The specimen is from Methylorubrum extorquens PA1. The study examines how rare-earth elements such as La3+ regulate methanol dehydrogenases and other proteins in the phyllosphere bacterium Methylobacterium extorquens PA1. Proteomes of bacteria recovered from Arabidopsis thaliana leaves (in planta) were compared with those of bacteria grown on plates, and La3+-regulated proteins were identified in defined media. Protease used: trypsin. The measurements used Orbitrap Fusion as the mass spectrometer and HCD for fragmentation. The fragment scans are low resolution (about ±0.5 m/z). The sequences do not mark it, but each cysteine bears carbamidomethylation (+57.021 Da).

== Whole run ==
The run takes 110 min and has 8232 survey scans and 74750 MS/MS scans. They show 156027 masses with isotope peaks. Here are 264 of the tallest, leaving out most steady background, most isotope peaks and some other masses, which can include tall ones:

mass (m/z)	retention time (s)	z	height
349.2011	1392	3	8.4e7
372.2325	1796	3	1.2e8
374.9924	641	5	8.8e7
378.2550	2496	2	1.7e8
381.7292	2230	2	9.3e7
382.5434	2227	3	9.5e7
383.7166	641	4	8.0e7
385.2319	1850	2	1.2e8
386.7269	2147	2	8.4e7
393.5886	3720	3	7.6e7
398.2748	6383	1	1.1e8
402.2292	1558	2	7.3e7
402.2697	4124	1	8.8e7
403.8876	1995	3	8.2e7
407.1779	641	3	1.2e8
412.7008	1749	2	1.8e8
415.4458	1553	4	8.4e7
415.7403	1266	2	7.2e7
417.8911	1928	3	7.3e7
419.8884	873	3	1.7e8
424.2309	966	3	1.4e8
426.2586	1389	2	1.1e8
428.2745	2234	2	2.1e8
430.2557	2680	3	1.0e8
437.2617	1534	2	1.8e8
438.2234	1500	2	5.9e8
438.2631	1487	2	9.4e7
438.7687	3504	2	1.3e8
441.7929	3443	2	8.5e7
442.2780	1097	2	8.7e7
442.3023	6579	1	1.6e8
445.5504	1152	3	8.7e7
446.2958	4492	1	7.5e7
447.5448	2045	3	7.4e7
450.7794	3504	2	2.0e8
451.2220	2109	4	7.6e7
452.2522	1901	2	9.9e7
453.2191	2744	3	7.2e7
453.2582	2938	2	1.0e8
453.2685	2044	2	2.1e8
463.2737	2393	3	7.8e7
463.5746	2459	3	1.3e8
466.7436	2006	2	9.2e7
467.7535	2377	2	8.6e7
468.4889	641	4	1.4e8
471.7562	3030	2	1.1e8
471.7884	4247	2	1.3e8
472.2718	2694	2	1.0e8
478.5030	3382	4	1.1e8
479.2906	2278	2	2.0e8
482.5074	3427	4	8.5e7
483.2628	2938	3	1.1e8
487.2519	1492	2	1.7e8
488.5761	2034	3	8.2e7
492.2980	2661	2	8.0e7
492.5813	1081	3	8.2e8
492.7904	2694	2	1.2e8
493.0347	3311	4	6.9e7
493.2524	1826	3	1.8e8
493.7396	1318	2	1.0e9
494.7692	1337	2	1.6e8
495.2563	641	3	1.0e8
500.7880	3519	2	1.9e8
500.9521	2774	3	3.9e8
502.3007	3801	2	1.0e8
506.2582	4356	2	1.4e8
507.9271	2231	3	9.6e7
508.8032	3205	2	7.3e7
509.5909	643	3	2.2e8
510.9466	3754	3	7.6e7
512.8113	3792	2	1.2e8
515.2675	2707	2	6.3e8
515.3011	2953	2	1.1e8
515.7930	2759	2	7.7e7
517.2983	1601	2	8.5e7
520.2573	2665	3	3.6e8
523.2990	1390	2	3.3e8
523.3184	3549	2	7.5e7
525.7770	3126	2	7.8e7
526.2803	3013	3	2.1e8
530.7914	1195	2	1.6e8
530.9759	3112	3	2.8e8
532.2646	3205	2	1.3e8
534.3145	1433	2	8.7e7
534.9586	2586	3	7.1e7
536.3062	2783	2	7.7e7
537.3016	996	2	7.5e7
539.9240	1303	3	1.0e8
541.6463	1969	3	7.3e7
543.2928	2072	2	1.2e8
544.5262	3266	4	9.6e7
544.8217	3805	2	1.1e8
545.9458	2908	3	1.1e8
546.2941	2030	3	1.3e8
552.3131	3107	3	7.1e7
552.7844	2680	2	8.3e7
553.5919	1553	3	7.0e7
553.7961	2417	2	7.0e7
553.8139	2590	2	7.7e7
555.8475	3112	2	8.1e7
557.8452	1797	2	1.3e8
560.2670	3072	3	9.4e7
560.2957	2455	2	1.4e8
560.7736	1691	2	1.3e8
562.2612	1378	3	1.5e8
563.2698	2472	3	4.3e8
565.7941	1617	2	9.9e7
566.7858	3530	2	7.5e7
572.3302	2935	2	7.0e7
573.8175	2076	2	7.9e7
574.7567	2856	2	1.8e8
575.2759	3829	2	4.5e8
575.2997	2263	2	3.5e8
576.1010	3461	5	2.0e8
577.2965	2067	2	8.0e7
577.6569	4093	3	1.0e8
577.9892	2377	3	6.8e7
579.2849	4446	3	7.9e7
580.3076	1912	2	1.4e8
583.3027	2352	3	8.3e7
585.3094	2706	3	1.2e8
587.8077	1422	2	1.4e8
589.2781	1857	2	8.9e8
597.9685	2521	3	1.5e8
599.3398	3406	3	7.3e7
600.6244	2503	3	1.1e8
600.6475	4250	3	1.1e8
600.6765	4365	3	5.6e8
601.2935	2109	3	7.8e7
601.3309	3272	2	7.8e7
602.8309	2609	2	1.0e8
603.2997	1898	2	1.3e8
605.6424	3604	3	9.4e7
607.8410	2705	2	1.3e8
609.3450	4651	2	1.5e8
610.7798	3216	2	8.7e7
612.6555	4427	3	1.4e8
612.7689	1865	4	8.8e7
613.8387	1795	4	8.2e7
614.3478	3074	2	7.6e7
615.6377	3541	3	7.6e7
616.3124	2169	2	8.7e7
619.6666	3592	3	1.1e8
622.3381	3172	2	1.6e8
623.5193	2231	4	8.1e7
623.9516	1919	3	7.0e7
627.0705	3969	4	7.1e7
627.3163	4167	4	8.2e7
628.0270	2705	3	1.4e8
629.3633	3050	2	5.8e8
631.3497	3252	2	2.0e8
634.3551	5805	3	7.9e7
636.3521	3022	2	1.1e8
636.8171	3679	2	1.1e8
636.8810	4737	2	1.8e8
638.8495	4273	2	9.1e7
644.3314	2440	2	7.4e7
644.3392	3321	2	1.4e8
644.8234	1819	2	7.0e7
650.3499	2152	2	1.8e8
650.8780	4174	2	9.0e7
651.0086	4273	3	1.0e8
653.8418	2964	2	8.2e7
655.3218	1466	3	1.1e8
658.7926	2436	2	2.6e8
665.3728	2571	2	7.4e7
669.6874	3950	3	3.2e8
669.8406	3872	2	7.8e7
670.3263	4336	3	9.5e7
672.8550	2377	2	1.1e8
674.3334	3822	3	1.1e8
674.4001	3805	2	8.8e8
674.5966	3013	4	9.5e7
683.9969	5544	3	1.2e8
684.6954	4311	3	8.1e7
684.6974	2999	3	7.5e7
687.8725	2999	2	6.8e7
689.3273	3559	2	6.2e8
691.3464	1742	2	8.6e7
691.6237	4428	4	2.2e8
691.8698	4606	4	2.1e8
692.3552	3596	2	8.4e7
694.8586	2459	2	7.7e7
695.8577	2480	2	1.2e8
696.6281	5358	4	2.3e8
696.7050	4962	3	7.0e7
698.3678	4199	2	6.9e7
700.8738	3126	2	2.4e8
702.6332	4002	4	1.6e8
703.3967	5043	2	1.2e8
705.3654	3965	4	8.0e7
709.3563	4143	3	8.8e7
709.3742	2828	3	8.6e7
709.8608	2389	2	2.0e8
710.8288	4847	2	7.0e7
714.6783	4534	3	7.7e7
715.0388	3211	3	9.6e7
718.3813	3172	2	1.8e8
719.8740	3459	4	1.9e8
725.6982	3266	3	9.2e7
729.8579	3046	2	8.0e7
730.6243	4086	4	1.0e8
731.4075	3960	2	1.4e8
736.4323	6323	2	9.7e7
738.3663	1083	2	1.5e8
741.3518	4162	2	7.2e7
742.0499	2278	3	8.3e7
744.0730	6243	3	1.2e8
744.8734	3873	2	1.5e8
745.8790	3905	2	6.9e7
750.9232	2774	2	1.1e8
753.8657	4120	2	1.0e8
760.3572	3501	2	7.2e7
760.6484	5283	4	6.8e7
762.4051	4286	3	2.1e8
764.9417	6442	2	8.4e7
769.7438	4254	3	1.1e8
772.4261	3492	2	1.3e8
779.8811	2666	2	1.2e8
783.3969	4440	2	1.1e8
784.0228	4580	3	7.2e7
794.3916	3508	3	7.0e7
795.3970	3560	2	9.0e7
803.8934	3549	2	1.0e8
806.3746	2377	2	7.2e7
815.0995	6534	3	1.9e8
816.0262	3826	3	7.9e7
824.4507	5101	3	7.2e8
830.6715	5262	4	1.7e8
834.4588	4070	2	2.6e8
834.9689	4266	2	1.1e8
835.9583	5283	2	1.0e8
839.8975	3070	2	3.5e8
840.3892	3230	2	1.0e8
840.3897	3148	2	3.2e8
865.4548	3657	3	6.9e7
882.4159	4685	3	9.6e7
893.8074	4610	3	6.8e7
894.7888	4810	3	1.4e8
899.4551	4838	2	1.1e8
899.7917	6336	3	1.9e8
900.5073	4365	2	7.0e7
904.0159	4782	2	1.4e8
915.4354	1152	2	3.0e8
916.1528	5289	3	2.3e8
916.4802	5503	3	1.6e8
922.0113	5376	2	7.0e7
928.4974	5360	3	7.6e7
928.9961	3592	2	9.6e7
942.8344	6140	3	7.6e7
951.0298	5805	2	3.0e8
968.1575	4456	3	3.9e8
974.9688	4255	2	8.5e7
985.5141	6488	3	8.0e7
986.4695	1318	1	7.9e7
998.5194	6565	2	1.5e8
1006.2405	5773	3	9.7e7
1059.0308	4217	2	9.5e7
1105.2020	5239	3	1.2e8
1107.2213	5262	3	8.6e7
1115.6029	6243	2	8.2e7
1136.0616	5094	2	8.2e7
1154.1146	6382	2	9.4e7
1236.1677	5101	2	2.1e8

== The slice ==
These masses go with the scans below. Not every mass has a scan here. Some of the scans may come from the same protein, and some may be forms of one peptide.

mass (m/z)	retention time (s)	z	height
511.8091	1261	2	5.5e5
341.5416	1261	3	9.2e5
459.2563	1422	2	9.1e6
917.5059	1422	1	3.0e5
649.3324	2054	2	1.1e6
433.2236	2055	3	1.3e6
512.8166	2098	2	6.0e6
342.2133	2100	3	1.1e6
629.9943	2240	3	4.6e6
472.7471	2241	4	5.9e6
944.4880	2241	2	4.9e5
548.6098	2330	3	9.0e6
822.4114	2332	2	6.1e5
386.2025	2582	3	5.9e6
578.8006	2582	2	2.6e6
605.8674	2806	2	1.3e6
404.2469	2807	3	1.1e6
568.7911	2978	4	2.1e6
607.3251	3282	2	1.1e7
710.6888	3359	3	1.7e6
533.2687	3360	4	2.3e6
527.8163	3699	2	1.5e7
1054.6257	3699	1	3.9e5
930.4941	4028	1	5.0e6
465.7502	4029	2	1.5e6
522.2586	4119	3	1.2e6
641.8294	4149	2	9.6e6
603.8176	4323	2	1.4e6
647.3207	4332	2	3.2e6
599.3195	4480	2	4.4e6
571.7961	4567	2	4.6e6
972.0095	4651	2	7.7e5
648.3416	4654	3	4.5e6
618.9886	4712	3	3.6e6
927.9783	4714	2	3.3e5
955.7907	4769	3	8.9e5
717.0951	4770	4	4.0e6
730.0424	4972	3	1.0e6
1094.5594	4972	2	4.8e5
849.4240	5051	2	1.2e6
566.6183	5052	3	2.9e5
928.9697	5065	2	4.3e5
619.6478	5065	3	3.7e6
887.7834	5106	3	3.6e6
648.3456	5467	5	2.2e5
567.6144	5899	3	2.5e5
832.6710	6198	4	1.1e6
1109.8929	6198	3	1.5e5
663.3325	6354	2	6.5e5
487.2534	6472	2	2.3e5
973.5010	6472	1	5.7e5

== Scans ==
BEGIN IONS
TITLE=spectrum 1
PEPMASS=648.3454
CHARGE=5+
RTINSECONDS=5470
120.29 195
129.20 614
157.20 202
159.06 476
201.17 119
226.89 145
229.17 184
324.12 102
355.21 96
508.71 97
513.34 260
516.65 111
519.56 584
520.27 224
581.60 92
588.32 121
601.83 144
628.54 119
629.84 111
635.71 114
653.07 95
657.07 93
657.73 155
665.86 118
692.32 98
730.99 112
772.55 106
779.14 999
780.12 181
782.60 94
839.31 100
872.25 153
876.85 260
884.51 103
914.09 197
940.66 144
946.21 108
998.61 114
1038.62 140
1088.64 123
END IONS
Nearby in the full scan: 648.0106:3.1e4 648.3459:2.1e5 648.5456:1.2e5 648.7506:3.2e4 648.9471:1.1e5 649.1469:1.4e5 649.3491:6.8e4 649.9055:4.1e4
Labelled peaks:
y4 513.34
y5 628.54
y10^2 601.83
y14^2 872.25
y17^2 1038.62
y22^3 876.85
b2 157.20
a2 129.20
b21^3 or y13^2 779.14
immonium F 120.29
immonium W 159.06
Call: GVEVLLLSDHVDAFWPEQLGKFEDKPLR (strong, 90%)

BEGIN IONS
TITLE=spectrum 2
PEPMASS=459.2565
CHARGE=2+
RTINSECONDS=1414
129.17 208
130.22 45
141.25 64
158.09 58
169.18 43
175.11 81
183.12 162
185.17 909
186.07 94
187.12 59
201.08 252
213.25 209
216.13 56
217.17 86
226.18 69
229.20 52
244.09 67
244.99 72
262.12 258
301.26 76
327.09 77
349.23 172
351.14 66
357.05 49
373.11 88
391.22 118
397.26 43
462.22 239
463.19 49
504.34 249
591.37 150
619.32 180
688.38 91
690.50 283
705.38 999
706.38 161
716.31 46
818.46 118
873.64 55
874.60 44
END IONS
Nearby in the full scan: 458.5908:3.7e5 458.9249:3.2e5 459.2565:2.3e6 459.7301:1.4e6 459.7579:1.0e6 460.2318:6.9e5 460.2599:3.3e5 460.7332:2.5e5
Labelled peaks:
y1 175.11
y2 262.12
y3 349.23
y4 462.22
y5 591.37
y6 705.38
y7 818.46
b2 213.25
b3 327.09
y1-NH3 158.09
y2-H2O 244.09
y6-NH3 688.38
a2 185.17
y4+i 463.19
y6+i 706.38
Call: VINELSSR (very strong, 99%)

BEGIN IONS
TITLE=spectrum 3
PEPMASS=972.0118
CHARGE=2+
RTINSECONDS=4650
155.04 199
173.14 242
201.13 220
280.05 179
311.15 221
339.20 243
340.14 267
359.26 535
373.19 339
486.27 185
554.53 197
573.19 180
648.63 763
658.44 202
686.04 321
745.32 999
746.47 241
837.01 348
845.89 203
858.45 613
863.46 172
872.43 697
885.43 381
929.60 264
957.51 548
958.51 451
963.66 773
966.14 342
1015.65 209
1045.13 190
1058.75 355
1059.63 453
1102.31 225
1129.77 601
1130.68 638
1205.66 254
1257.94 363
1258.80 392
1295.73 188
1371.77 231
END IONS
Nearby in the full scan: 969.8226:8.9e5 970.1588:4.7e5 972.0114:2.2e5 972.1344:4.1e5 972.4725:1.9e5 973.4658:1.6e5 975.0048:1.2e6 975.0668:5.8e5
Labelled peaks:
y3 359.26
y8 858.45
y9 929.60
y10 1058.75
y11 1129.77
y12 1257.94
y13^2 686.04
y17^2 872.43
b2 201.13
b6 573.19
b9 885.43
b4-H2O 311.15
a2 173.14
a7 658.44
Call: AEAGEDLKAEAGTLLDLAR (strong, 90%)

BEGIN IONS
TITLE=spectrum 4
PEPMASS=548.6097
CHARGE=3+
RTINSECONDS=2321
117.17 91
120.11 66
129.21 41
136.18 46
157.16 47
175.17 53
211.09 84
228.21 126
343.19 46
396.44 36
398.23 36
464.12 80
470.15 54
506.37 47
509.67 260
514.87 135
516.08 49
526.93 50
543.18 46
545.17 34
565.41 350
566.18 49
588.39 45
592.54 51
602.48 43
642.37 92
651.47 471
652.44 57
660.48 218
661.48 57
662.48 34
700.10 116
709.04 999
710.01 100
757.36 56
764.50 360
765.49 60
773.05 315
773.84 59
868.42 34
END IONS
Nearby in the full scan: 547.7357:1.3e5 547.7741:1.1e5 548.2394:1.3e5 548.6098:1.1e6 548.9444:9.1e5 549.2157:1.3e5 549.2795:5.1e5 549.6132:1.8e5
Labelled peaks:
y1 175.17
y4 464.12
y6 660.48
y9^2 514.87
y10^2 565.41
y12^2 651.47
y13^2 709.04
y14^2 773.05
b2 228.21
b3 343.19
y1-H2O 157.16
y14-H2O^3 509.67
b2-NH3 211.09
y6-H2O or y12-H2O^2 642.37
b13^2 or y13-H2O^2 700.10
immonium F 120.11
y6+i 661.48
Call: VQDGDTPRDPVAFAR (very strong, 99%)

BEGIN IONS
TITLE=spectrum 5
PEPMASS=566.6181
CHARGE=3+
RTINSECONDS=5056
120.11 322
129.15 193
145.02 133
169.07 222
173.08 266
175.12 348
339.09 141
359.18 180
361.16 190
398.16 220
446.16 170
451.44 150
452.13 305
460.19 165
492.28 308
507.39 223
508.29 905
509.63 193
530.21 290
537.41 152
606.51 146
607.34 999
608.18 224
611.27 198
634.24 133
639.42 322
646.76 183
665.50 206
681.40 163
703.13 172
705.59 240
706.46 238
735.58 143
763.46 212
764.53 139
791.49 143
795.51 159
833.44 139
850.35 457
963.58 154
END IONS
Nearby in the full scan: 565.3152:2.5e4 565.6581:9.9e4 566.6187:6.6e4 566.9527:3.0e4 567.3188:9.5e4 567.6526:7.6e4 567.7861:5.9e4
Labelled peaks:
y1 175.12
y3 361.16
y4 508.29
y5 607.34
y9^2 530.21
y12^2 763.46
y12^3 509.63
b1 173.08
b3 492.28
b4 639.42
b6 850.35
b7 963.58
b8-H2O^2 537.41
a1 145.02
a4 611.27
immonium F 120.11
y5+i 608.18
Call: (carb)-EYRFPNLQVFADR (strong, 85%)

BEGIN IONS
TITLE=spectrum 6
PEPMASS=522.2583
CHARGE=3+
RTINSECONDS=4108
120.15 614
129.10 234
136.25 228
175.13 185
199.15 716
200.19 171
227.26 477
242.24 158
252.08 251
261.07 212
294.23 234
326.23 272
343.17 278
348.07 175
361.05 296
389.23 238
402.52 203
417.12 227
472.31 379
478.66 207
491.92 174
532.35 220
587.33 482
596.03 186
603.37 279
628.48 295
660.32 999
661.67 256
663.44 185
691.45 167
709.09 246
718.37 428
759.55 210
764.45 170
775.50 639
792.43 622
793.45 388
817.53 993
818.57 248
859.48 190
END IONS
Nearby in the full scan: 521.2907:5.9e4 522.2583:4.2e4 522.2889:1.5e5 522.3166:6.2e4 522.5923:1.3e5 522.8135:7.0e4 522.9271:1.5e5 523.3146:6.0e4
Labelled peaks:
y1 175.13
y3 343.17
y4 472.31
y5 603.37
y6 660.32
b4 532.35
b5 663.44
b6 792.43
y3-NH3 326.23
immonium F 120.15
b6+i 793.45
Call: DRFLMEIGMEAPR (very strong, 99%)

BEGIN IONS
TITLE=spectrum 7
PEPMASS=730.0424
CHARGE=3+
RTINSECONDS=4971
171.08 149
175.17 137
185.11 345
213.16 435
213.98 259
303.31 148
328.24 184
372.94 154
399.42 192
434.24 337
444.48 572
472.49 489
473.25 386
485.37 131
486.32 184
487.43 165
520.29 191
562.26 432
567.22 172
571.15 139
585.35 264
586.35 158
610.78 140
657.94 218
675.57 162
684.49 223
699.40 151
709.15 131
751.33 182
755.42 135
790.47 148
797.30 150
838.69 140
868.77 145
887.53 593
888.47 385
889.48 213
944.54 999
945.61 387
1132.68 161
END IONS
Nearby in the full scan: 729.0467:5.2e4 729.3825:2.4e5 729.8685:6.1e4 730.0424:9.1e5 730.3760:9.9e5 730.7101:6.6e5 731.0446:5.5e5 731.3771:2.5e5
Labelled peaks:
y1 175.17
y2 303.31
y3 434.24
y4 562.26
y6 790.47
y7 887.53
y7^2 444.48
y8 944.54
y10 1132.68
y11^2 610.78
b2 213.16
b3 328.24
b5 486.32
b6 585.35
b7 684.49
b8^2 399.42
b10^2 485.37
a2 185.11
y10^2 or b6-H2O 567.22
y7+i 888.47
y8+i 945.61
Call: LVDSAVVLATSGMGPDLQMQR (very strong, 99%)

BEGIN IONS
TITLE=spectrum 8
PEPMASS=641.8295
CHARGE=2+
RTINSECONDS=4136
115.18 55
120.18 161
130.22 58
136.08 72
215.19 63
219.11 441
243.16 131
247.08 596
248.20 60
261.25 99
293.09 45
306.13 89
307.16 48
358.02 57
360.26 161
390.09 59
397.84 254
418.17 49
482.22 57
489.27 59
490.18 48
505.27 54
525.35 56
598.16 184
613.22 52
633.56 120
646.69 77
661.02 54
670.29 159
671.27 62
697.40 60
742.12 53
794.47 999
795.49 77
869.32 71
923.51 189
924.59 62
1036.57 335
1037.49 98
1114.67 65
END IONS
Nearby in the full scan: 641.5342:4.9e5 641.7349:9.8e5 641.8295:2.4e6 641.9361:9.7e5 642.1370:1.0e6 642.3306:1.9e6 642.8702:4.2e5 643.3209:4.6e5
Labelled peaks:
y2 306.13
y4 598.16
y5 697.40
y6 794.47
y6^2 397.84
y7 923.51
y8 1036.57
b2 247.08
b3 360.26
b4 489.27
y3-NH3 418.17
a2 219.11
immonium F 120.18
immonium Y 136.08
y6+i 795.49
y7+i 924.59
y8+i 1037.49
Call: VFLEPVYEMR (very strong, 99%)

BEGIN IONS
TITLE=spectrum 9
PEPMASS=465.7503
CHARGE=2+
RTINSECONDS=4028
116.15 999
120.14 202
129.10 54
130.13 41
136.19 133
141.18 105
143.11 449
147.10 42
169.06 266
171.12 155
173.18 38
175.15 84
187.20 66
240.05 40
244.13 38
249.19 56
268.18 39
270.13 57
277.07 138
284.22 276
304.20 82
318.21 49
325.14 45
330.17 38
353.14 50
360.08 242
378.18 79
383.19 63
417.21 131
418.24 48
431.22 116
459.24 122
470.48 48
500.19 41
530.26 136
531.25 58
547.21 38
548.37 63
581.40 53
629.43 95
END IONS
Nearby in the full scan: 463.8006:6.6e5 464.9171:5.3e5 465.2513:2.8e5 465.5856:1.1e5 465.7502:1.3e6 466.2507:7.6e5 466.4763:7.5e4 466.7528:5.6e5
Labelled peaks:
y1 116.15
y2 187.20
y3 284.22
y4 383.19
b2 171.12
b3 318.21
b5 548.37
y2-H2O 169.06
b5-H2O 530.26
b6-H2O 629.43
a2 143.11
immonium F 120.14
b5-H2O+i 531.25
Call: AVFETVPAP (very strong, 99%)

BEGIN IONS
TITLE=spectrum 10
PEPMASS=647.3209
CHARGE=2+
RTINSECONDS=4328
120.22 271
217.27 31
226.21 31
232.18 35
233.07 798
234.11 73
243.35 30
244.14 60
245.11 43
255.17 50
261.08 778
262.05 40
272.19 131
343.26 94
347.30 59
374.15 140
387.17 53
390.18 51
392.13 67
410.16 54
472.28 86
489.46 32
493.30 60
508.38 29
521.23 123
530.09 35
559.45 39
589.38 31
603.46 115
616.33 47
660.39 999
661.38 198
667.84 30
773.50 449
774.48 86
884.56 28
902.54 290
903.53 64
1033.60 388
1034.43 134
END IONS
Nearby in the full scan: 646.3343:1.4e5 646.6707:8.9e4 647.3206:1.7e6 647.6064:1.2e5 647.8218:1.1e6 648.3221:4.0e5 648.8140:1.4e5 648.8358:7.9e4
Against scan 6, this peptide measures about 271.13 Da lighter. Shared peaks include that scan's y3, y4, y5 and y6. Shifted by that mass: scan 6's b4 to 261.08 (b2 here), b5 to 392.13 (b3 here), b6 to 521.23 (b4 here).
Labelled peaks:
y2 272.19
y3 343.26
y4 472.28
y5 603.46
y6 660.39
y7 773.50
y7^2 387.17
y8 902.54
y9 1033.60
b2 261.08
b3 392.13
b4 521.23
y2-NH3 255.17
y8-H2O 884.56
b2-H2O 243.35
b3-H2O 374.15
b5-H2O 616.33
a2 233.07
a4 493.30
y6+i 661.38
y7+i 774.48
y8+i 903.53
y9+i 1034.43
Call: FLMEIGMEAPR (very strong, 99%)

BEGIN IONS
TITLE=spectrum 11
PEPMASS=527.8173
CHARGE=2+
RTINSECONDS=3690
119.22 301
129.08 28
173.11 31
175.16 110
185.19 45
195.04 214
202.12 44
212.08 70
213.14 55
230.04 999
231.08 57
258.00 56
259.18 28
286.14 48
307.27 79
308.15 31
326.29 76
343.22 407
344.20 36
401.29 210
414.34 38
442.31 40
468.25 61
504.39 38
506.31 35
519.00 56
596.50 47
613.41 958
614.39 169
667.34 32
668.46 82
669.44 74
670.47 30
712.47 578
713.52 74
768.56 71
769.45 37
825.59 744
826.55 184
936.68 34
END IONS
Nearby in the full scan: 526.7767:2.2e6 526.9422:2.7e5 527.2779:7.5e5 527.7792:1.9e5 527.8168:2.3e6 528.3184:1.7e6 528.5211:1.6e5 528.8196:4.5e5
Labelled peaks:
y1 175.16
y3 401.29
y5 613.41
y5^2 307.27
y6 712.47
y7 825.59
b2 230.04
b3 343.22
b4 442.31
y8-NH3 936.68
b2-H2O 212.08
b3-NH3 326.29
a2 202.12
a4 414.34
precursor-H2O^2 519.00
y5+i 614.39
y6+i 713.52
y7+i 826.55
Call: TQIVPDLIR (very strong, 99%)

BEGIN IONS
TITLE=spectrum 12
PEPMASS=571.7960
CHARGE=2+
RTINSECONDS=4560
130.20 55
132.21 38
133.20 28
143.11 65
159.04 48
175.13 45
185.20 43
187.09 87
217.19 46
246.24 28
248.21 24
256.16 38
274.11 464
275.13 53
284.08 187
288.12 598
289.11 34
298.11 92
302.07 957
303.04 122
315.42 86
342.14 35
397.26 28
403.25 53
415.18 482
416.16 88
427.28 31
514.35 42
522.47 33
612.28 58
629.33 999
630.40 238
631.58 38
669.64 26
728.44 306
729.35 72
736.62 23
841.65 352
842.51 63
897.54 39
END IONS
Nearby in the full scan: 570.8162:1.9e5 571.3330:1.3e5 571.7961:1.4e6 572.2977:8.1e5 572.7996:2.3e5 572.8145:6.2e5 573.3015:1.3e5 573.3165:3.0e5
Labelled peaks:
y1 175.13
y2 288.12
y3 403.25
y5 629.33
y5^2 315.42
y6 728.44
y7 841.65
b2 302.07
b3 415.18
y5-NH3 612.28
b2-H2O 284.08
b3-H2O 397.26
a2 274.11
immonium W 159.04
b3+i 416.16
y5+i 630.40
y6+i 729.35
y7+i 842.51
Call: DWLVPEDIR (very strong, 99%)

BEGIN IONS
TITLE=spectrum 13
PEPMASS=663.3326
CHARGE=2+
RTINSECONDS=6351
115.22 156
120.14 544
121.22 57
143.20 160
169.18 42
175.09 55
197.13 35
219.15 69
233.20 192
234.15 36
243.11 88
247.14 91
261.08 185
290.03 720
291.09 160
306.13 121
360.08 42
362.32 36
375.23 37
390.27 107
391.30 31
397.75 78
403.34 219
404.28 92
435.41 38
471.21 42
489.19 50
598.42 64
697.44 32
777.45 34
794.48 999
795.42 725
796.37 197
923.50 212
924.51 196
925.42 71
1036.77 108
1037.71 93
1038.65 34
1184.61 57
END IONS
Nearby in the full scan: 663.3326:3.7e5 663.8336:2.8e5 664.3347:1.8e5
Against scan 8, this peptide measures about 43.01 Da heavier. Shared peaks include scan 8's y2, y4, y5, y6, y6^2, y7 and y8. Moved by the same mass: scan 8's b3 to 403.34.
Labelled peaks:
y1 175.09
y2 306.13
y3 435.41
y4 598.42
y5 697.44
y6 794.48
y6^2 397.75
y7 923.50
y8 1036.77
b1 143.20
b3 403.34
y6-NH3 777.45
a1 115.22
a3 375.23
immonium F 120.14
Call: (carb)-VFLEPVYEMR (strong, 85%)

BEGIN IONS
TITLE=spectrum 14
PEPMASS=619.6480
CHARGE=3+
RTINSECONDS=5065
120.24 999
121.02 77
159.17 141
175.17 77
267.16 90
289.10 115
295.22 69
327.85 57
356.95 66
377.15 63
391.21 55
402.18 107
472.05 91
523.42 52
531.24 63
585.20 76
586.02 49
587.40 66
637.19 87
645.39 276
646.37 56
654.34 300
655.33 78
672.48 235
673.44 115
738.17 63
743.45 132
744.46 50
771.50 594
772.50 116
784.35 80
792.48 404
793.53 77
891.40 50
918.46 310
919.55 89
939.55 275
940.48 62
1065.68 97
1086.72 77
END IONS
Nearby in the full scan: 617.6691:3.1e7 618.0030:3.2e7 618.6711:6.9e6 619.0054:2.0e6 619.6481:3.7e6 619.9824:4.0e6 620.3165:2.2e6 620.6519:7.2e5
Labelled peaks:
y1 175.17
y2 289.10
y3 402.18
y4 531.24
y5 645.39
y6 792.48
y7 939.55
y8 1086.72
y10^2 637.19
b4 472.05
b6 672.48
b7 771.50
b8 918.46
b9 1065.68
b6-H2O 654.34
immonium F 120.24
y5+i 646.37
b6+i 673.44
b7+i 772.50
y6+i 793.53
b8+i 919.55
y7+i 940.48
Call: RAEDLSVFFFNEINR (very strong, 99%)

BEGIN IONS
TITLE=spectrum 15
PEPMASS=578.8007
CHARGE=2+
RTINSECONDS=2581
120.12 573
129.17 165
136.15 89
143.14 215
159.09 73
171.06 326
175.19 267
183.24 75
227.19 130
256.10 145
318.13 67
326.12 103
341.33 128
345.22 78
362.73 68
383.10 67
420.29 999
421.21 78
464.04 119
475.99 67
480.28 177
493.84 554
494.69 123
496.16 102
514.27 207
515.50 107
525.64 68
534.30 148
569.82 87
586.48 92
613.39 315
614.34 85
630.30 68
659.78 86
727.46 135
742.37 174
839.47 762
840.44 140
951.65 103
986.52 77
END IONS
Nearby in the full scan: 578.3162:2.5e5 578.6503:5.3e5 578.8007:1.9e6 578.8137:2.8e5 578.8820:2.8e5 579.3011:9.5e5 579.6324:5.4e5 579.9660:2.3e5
Labelled peaks:
y1 175.19
y3 383.10
y4 514.27
y5 613.39
y6 742.37
y7 839.47
y7^2 420.29
y8 986.52
y8^2 493.84
b2 171.06
b3 318.13
y6-H2O^2 362.73
y9-H2O^2 534.30
a2 143.14
precursor-H2O^2 569.82
immonium F 120.12
y5+i 614.34
y7+i 840.44
Call: AVFPEVMAHR (very strong, 99%)

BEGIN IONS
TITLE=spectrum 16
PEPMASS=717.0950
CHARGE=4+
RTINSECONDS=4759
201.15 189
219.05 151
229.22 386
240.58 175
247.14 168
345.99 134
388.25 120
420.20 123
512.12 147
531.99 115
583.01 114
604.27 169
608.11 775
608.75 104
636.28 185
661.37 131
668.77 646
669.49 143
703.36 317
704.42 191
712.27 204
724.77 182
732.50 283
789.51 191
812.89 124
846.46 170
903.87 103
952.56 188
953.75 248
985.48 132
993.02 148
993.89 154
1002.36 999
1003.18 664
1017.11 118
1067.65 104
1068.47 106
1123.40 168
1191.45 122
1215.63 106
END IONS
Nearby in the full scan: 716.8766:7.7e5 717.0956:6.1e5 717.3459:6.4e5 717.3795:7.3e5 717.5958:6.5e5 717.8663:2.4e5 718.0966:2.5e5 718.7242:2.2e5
Labelled peaks:
y9^2 531.99
y16^2 953.75
y17^2 1002.36
y17^3 668.77
y18^2 1067.65
b2 229.22
b21^2 1191.45
y17-H2O^2 993.02
a2 201.15
y16^3 or b12-H2O^2 636.28
y18^3 or y6-NH3 712.27
y12^2 or b7 732.50
Call: VEGTVDMMPTDLIYHTYLGEDGRPR (strong, 90%)

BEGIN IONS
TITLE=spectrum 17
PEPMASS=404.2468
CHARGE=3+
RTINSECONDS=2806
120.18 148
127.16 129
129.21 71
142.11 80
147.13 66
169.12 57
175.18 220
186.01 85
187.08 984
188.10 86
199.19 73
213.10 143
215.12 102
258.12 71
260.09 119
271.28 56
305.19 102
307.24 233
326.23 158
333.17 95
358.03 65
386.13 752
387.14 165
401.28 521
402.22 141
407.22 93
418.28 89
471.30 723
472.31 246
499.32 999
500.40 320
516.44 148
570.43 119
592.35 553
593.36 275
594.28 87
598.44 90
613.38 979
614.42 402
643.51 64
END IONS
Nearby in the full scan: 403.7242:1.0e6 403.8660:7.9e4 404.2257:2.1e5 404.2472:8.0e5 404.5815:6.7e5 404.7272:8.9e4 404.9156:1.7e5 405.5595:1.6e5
Relative to scan 11, this peptide measures about 156.10 Da heavier. Shared peaks include that scan's y1, y3, y5 and y5^2. Moved by the same mass: that scan's b2 to 386.13 (b3 here), b3 to 499.32 (b4 here), b4 to 598.44 (b5 here).
Labelled peaks:
y1 175.18
y3 401.28
y4 516.44
y5 613.38
y5^2 307.24
b2 258.12
b3 386.13
b4 499.32
b5 598.44
y2-NH3 271.28
a1 129.21
a4 471.30
b3+i 387.14
y3+i 402.22
b4+i 500.40
y5+i 614.42
Call: RTQIVPDLIR (very strong, 99%)

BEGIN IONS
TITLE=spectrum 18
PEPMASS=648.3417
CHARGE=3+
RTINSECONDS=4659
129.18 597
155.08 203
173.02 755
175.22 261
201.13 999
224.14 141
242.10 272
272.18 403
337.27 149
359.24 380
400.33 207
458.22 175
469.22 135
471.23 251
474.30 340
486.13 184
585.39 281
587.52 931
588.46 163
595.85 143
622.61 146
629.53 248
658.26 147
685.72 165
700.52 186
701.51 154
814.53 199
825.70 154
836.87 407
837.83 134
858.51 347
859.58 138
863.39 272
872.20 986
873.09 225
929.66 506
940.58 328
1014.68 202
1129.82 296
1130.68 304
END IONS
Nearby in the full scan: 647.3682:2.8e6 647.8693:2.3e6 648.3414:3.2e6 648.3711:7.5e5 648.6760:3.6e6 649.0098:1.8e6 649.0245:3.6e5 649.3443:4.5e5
The same neutral mass as scan 3, in a different charge state and at about the same time. The peaks in common include scan 3's b2, y3, y8, y9, y11 and y17^2.
Labelled peaks:
y1 175.22
y3 359.24
y4 474.30
y5 587.52
y6 700.52
y8 858.51
y9 929.66
y11 1129.82
y12^2 629.53
y16^2 836.87
y17^2 872.20
b2 201.13
b3 272.18
b5 458.22
b8 814.53
b10 1014.68
b13^2 622.61
a2 173.02
y5+i 588.46
y8+i 859.58
Call: AEAGEDLKAEAGTLLDLAR (very strong, 99%)

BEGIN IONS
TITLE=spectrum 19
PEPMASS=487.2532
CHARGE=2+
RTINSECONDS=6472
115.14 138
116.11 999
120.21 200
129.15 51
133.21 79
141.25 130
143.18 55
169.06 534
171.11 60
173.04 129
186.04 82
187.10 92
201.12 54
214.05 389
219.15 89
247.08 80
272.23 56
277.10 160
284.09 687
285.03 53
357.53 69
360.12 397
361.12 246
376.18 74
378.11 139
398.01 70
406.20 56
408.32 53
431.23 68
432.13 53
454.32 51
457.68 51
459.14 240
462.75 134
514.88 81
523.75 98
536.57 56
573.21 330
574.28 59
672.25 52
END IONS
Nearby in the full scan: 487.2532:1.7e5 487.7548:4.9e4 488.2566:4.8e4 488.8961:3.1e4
Against scan 9, the neutral mass is about 43.01 Da heavier. Recurring here: scan 9's y1, y2 and y3. Shifted by that mass: scan 9's b2 to 214.05, b3 to 361.12.
Labelled peaks:
y1 116.11
y2 187.10
y3 284.09
b1 115.14
b2 214.05
b3 361.12
y2-H2O 169.06
b5-H2O 573.21
b6-H2O 672.25
a2 186.04
immonium F 120.21
b5-H2O+i 574.28
Call: (carb)-AVFETVPAP (strong, 85%)

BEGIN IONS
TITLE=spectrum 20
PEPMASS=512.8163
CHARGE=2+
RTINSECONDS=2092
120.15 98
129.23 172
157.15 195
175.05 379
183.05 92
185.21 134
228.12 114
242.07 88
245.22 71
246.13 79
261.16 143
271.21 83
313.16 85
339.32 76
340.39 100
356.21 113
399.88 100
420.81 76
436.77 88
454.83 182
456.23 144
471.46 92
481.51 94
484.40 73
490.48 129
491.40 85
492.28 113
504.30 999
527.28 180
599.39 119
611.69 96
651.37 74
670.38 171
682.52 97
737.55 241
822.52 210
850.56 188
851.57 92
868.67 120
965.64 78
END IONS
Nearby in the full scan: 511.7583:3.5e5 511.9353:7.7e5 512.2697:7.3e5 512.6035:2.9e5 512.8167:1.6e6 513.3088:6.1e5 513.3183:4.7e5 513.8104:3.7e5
Labelled peaks:
y1 175.05
y6 682.52
y8 868.67
b4 456.23
b5 527.28
b7 737.55
b8 850.56
y1-H2O 157.15
y2-NH3 271.21
a1 129.23
b8+i 851.57
Call: RGEIAPLLR (very strong, 99%)

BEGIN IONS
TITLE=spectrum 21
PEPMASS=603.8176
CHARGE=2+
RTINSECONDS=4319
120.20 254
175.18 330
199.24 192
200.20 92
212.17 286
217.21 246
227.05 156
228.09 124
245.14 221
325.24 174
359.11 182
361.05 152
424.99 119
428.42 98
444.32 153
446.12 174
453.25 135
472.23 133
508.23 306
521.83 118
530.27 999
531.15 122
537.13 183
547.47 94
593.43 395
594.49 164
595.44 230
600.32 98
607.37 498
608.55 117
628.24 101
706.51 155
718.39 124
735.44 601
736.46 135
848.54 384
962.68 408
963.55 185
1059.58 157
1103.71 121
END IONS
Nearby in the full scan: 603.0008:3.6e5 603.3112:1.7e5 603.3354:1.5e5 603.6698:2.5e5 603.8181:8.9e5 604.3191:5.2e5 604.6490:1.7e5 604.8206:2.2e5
Compared with scan 5, this peptide measures about 491.21 Da lighter. Recurring here: scan 5's y1, y4, y5 and y9^2. Shifted by that mass: that scan's b6 to 359.11 (b3 here), b7 to 472.23 (b4 here).
Labelled peaks:
y1 175.18
y4 508.23
y5 607.37
y6 735.44
y7 848.54
y7^2 424.99
y8 962.68
y9 1059.58
y9^2 530.27
b2 245.14
b3 359.11
b4 472.23
b5 600.32
y6-NH3 718.39
a2 217.21
a4 444.32
y5+i 608.55
y6+i 736.46
y8+i 963.55
Call: FPNLQVFADR (very strong, 99%)

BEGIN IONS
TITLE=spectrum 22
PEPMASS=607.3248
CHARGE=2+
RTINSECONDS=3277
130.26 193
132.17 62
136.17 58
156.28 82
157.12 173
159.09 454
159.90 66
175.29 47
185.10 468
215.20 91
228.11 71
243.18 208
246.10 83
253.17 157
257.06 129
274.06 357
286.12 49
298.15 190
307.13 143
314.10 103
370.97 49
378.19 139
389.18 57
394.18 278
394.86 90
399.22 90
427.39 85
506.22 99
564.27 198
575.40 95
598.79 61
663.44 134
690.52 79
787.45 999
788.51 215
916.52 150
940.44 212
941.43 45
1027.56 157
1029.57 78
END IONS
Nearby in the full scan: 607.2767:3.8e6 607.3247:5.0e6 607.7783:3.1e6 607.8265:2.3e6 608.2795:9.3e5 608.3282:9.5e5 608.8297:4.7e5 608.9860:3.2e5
Labelled peaks:
y1 175.29
y2 274.06
y3 389.18
y5 575.40
y6 690.52
y7 787.45
y7^2 394.18
y8 916.52
y9 1029.57
b2 185.10
b3 298.15
b4 427.39
b9 940.44
y2-NH3 257.06
a4 399.22
a2 or y1-H2O 157.12
b5-H2O or y9-H2O^2 506.22
y7+i 788.51
b9+i 941.43
Call: LALEPDVSDVR (very strong, 99%)

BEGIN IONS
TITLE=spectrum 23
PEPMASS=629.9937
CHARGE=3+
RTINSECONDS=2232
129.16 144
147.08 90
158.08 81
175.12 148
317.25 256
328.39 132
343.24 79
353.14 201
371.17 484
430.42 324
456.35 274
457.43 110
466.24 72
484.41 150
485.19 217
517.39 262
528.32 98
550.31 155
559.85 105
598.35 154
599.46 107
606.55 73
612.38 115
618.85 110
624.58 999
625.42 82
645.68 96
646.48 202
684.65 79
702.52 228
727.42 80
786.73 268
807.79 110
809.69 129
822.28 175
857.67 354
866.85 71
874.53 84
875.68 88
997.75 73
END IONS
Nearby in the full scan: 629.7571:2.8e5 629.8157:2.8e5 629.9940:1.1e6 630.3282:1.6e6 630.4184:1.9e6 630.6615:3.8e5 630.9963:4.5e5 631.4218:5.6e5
Labelled peaks:
y1 175.12
y3 317.25
y5 485.19
y6 598.35
y7 727.42
y8 874.53
y14^2 809.69
b5^2 328.39
b10^2 645.68
b11^2 702.52
b13^2 786.73
b14^2 822.28
b15^2 857.67
y1-NH3 158.08
y4-NH3 371.17
b3-NH3 353.14
Call: NRVEREETFELPAAAR (very strong, 99%)

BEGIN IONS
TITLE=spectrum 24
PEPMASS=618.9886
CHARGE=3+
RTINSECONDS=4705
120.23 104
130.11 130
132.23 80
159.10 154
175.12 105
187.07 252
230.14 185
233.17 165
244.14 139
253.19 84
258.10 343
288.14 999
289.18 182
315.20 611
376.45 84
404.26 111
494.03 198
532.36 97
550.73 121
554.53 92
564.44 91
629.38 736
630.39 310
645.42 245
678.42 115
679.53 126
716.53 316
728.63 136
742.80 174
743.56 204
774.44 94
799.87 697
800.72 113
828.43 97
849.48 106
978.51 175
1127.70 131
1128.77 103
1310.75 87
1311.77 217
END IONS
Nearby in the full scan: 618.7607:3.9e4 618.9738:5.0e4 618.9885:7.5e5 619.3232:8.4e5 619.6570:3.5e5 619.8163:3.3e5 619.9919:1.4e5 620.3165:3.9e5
Compared with scan 12, the neutral mass is about 712.37 Da heavier. Shared peaks include that scan's y1, y2, y5, y5^2 and y6. Shifted by that mass: that scan's b3 to 1127.70 (b9 here).
Labelled peaks:
y1 175.12
y2 288.14
y4 532.36
y5 629.38
y5^2 315.20
y6 728.63
y11^2 678.42
y12^2 742.80
y13^2 799.87
b2 258.10
b7 828.43
b9 1127.70
b9^2 564.44
a2 230.14
immonium W 159.10
y5+i 630.39
b9+i 1128.77
Call: AWLEGRDWLVPEDIR (very strong, 99%)

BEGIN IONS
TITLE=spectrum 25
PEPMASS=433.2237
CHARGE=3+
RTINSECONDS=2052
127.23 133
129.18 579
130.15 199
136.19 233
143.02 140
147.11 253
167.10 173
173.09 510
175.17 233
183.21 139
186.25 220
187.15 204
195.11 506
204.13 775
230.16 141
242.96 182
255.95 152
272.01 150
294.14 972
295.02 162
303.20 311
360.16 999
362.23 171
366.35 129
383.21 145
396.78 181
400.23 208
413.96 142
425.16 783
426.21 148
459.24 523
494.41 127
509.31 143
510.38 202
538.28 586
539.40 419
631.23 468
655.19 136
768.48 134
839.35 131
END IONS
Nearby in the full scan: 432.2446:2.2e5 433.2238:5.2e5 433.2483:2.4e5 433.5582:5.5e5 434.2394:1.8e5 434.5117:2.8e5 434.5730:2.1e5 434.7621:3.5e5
Labelled peaks:
y1 147.11
y2 204.13
y3 303.20
y4 360.16
y5 459.24
y5^2 230.16
y7 631.23
b2 195.11
b3 294.14
b4 425.16
b5 538.28
b8 839.35
y1-H2O 129.18
a2 167.10
b4+i 426.21
Call: GHVMLEGDVGVGK (very strong, 99%)

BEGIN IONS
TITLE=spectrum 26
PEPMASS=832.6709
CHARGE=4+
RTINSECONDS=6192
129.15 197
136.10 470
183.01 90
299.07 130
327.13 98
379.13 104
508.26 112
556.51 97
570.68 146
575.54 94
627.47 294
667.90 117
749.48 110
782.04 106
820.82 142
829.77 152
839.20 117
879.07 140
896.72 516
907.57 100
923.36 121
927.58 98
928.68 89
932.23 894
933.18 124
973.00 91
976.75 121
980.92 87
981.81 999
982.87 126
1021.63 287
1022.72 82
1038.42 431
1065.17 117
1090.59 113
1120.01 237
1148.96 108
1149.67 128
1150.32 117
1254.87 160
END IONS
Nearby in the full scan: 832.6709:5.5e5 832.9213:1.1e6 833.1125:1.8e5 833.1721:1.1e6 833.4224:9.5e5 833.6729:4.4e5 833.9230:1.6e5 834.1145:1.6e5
Labelled peaks:
y3 379.13
y4 508.26
y6 749.48
y8 907.57
y9 1021.63
y10 1149.67
y10^2 575.54
y15^2 839.20
y16^2 896.72
y17^2 932.23
y18^2 981.81
y19^2 1038.42
y20^2 1120.01
b8 927.58
b9 1090.59
b10^2 627.47
b22^2 1254.87
immonium Y 136.10
y9+i 1022.72
Call: MKPEQEAIYYLVADDVEALKNSAQLEGFR (very strong, 99%)

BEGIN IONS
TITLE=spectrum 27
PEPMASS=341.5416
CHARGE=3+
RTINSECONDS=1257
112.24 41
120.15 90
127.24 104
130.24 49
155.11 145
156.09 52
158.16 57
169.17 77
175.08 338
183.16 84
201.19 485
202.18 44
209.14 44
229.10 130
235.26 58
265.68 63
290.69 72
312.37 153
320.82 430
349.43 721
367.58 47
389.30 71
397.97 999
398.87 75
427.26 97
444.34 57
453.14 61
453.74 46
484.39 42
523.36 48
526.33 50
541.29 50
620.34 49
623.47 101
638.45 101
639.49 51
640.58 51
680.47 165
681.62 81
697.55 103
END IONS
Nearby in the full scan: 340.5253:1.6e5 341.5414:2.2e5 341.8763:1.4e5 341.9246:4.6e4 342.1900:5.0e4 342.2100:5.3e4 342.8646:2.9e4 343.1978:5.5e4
Labelled peaks:
y1 175.08
y3 444.34
y5^2 320.82
y6 697.55
y6^2 349.43
y7^2 397.97
b2 229.10
y1-NH3 158.16
y3-NH3 427.26
y5-NH3 623.47
y6-NH3 680.47
b4-H2O^2 183.16
a2 201.19
y6-NH3+i 681.62
Call: VEPGPVLRR (very strong, 99%)

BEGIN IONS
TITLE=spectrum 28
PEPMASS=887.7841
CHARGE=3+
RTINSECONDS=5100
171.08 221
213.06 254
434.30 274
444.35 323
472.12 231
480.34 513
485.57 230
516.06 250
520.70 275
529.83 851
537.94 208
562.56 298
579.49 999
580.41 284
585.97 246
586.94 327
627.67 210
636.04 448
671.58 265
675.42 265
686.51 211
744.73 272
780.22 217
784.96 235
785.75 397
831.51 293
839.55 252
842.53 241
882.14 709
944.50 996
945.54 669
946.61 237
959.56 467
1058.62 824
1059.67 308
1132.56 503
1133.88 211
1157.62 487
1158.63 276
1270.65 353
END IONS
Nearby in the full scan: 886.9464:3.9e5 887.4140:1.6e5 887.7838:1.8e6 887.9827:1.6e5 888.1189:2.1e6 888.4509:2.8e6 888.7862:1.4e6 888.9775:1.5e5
Relative to scan 7, this peptide measures about 473.23 Da heavier. Shared peaks include that scan's y3, y7^2, y8 and y10. Shifted by that mass, divided by the ion's charge: scan 7's b2 to 686.51 (b6 here), b5 to 959.56 (b9 here), b6 to 1058.62 (b10 here), b7 to 1157.62 (b11 here), b8^2 to 636.04 (b12^2 here).
Labelled peaks:
y3 434.30
y5 675.42
y7^2 444.35
y8 944.50
y10 1132.56
b6 686.51
b9 959.56
b9^2 480.34
b10 1058.62
b10^2 529.83
b11 1157.62
b11^2 579.49
b12 1270.65
b12^2 636.04
b13^2 671.58
b16-H2O^2 784.96
precursor-H2O^3 882.14
y8+i 945.54
b10+i 1059.67
b11+i 1158.63
Call: TTDRLVDSAVVLATSGMGPDLQMQR (very strong, 99%)

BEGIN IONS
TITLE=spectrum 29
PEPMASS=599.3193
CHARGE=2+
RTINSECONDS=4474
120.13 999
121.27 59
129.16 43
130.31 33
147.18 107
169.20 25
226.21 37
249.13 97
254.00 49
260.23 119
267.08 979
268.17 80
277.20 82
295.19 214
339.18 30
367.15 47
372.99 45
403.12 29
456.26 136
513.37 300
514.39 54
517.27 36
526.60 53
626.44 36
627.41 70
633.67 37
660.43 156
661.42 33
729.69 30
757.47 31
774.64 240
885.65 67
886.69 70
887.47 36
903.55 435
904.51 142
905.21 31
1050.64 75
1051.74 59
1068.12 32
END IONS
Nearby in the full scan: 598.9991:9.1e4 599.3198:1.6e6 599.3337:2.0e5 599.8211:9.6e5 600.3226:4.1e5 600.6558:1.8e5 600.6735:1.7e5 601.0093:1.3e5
Labelled peaks:
y1 147.18
y2 260.23
y4 456.26
y5 513.37
y6 660.43
y7 774.64
y8 903.55
y9 1050.64
b2 295.19
y1-H2O 129.16
y7-NH3 757.47
y8-H2O 885.65
b2-H2O 277.20
a2 267.08
y5+i 514.39
y6+i 661.42
y8+i 904.51
y9+i 1051.74
Call: FFENFGPVLK (very strong, 99%)

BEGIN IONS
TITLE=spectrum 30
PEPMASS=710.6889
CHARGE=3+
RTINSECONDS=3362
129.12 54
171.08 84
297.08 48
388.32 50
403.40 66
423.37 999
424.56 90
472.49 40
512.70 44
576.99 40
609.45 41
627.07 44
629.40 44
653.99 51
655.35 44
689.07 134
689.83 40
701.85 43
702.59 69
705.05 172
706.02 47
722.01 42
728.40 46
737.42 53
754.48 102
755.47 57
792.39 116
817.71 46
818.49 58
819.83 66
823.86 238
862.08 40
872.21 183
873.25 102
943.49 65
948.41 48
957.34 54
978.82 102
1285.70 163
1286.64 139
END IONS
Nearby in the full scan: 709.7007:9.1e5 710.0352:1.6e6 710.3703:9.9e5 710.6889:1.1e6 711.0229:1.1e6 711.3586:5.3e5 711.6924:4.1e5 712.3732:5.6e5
Labelled peaks:
y4 388.32
y7^2 423.37
y12^2 689.07
y15^2 823.86
b7 754.48
b12 1285.70
b15^2 872.21
b18^2 978.82
b11-H2O^2 576.99
precursor-H2O^3 705.05
b7+i 755.47
b12+i 1286.64
Call: NTLRPGDAMLTDWRDAAAR (strong, 90%)

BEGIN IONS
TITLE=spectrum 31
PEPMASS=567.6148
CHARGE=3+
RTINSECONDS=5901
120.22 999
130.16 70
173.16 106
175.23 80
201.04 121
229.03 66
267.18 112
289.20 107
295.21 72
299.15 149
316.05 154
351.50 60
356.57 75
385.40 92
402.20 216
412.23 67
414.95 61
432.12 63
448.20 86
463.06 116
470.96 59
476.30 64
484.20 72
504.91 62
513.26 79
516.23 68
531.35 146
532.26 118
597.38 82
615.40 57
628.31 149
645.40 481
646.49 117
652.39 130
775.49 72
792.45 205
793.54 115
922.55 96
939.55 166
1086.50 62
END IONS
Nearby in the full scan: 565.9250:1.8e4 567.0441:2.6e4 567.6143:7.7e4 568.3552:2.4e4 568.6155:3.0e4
Relative to scan 14, this peptide measures about 156.10 Da lighter. The peaks in common include scan 14's y1, y2, y3, y4, y5, y6, y7 and y8. Moved by the same mass: scan 14's b4 to 316.05 (b3 here), b6 to 516.23 (b5 here), b7 to 615.40 (b6 here).
Labelled peaks:
y1 175.23
y2 289.20
y3 402.20
y4 531.35
y5 645.40
y6 792.45
y7 939.55
y8 1086.50
b2 201.04
b3 316.05
b5 516.23
b6 615.40
y4-H2O 513.26
y6-NH3 775.49
b4-NH3 412.23
b6-H2O 597.38
a2 173.16
b3-NH3 or b6-H2O^2 299.15
y5-NH3 or y10-NH3^2 628.31
immonium F 120.22
y5+i 646.49
y6+i 793.54
Call: AEDLSVFFFNEINR (very strong, 99%)

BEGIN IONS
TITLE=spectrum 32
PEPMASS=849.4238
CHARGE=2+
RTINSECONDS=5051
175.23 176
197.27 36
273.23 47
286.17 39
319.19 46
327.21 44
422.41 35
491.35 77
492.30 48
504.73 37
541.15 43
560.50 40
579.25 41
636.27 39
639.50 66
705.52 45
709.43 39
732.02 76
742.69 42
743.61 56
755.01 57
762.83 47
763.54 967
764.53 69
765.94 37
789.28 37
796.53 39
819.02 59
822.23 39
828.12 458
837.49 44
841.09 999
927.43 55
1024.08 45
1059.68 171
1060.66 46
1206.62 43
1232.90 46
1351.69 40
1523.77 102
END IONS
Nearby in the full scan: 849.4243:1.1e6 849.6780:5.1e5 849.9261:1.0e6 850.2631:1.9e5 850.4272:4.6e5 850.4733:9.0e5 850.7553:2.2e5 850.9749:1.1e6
Labelled peaks:
y1 175.23
y9 1059.68
y10 1206.62
y12^2 763.54
b3 492.30
b4 639.50
b12 1523.77
y2-NH3 273.23
y4-NH3 491.35
b2-NH3 319.19
y9+i 1060.66
Call: (carb)-EYRFPNLQVFADR (very weak, 35%)

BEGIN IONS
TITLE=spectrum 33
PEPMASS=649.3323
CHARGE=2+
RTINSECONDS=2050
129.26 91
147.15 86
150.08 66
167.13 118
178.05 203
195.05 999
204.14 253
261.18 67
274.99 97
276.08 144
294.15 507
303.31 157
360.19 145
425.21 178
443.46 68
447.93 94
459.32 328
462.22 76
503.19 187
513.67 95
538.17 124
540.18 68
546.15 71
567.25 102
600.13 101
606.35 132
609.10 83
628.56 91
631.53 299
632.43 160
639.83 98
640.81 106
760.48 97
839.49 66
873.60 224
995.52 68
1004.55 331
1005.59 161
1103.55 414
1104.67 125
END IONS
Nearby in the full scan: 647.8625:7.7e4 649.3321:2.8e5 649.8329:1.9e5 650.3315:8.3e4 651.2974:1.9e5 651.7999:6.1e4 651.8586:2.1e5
The same neutral mass as scan 25, at another charge and at about the same time. Recurring here: scan 25's b5, b8, y1, y2, y3, y4, y5 and y7.
Labelled peaks:
y1 147.15
y2 204.14
y3 303.31
y4 360.19
y5 459.32
y7 631.53
y8 760.48
y9 873.60
y10 1004.55
y11 1103.55
b2 195.05
b3 294.15
b4 425.21
b5 538.17
b8 839.49
b10 995.52
b2-NH3 178.05
b3-H2O 276.08
a2 167.13
y7+i 632.43
y10+i 1005.59
y11+i 1104.67
Call: GHVMLEGDVGVGK (very strong, 99%)

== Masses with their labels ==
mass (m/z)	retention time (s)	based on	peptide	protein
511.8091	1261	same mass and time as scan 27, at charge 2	VEPGPVLRR	mxaR
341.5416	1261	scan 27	VEPGPVLRR	mxaR
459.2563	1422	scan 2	VINELSSR	htpG
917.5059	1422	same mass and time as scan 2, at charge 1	VINELSSR	htpG
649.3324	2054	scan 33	GHVMLEGDVGVGK	mxaR
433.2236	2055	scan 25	GHVMLEGDVGVGK	mxaR
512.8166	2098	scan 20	RGEIAPLLR	htpG
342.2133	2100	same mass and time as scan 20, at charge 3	RGEIAPLLR	htpG
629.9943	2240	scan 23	NRVEREETFELPAAAR	mxaR
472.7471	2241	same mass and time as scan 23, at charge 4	NRVEREETFELPAAAR	mxaR
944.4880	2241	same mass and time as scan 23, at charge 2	NRVEREETFELPAAAR	mxaR
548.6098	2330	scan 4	VQDGDTPRDPVAFAR	htpG
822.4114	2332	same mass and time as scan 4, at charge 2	VQDGDTPRDPVAFAR	htpG
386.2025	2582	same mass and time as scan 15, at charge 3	AVFPEVMAHR	mxaR
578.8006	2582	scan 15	AVFPEVMAHR	mxaR
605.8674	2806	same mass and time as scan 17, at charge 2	RTQIVPDLIR	mxaR
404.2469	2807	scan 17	RTQIVPDLIR	mxaR
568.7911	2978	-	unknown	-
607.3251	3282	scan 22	LALEPDVSDVR	htpG
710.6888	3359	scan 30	NTLRPGDAMLTDWRDAAAR	mxaR
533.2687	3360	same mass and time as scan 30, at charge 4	NTLRPGDAMLTDWRDAAAR	mxaR
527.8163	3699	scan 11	TQIVPDLIR	mxaR
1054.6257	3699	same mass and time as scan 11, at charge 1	TQIVPDLIR	mxaR
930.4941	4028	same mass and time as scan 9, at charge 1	AVFETVPAP	mxaR
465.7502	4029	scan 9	AVFETVPAP	mxaR
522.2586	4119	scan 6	DRFLMEIGMEAPR	mxaR
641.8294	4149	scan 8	VFLEPVYEMR	mxaR
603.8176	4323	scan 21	FPNLQVFADR	mxaR
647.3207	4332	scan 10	FLMEIGMEAPR	mxaR
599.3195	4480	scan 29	FFENFGPVLK	htpG
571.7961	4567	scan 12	DWLVPEDIR	mxaR
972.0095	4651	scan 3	AEAGEDLKAEAGTLLDLAR	htpG
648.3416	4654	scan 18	AEAGEDLKAEAGTLLDLAR	htpG
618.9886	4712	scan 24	AWLEGRDWLVPEDIR	mxaR
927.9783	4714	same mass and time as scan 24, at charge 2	AWLEGRDWLVPEDIR	mxaR
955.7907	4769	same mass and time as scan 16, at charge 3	VEGTVDMMPTDLIYHTYLGEDGRPR	mxaR
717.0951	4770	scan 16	VEGTVDMMPTDLIYHTYLGEDGRPR	mxaR
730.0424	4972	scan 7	LVDSAVVLATSGMGPDLQMQR	htpG
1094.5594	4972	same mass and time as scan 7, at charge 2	LVDSAVVLATSGMGPDLQMQR	htpG
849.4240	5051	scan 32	(carb)-EYRFPNLQVFADR (only a guess)	mxaR, if the peptide is right
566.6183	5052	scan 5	(carb)-EYRFPNLQVFADR	mxaR
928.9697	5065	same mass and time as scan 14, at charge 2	RAEDLSVFFFNEINR	mxaR
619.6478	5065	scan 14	RAEDLSVFFFNEINR	mxaR
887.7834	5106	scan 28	TTDRLVDSAVVLATSGMGPDLQMQR	htpG
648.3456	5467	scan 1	GVEVLLLSDHVDAFWPEQLGKFEDKPLR	htpG
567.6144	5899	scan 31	AEDLSVFFFNEINR	mxaR
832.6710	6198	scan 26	MKPEQEAIYYLVADDVEALKNSAQLEGFR	htpG
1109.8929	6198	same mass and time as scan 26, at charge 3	MKPEQEAIYYLVADDVEALKNSAQLEGFR	htpG
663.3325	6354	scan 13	(carb)-VFLEPVYEMR	mxaR
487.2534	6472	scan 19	(carb)-AVFETVPAP	mxaR
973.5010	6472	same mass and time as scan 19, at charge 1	(carb)-AVFETVPAP	mxaR

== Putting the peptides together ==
- Scans 1, 2, 3, 4, 7, 18, 20, 22, 26, 28 and 29: 10 peptides of Chaperone protein HtpG (htpG, A9W1H7, Methylorubrum extorquens). These scans cover residues 351-358, 371-380, 390-398, 417-445, 448-475, 509-544 and 576-609 of its 626 residues.
- Scans 5, 6, 8, 9, 10, 11, 12, 13, 14, 15, 16, 17, 19, 21, 23, 24, 25, 27, 30, 31 and 33: 18 peptides of MxaR protein, predicted ATPase (mxaR, A0A2N9AKL9, Methylorubrum extorquens). These scans cover residues 2-20, 47-59, 77-124, 148-189 and 290-343 of its 343 residues. Scan 32 may belong here too.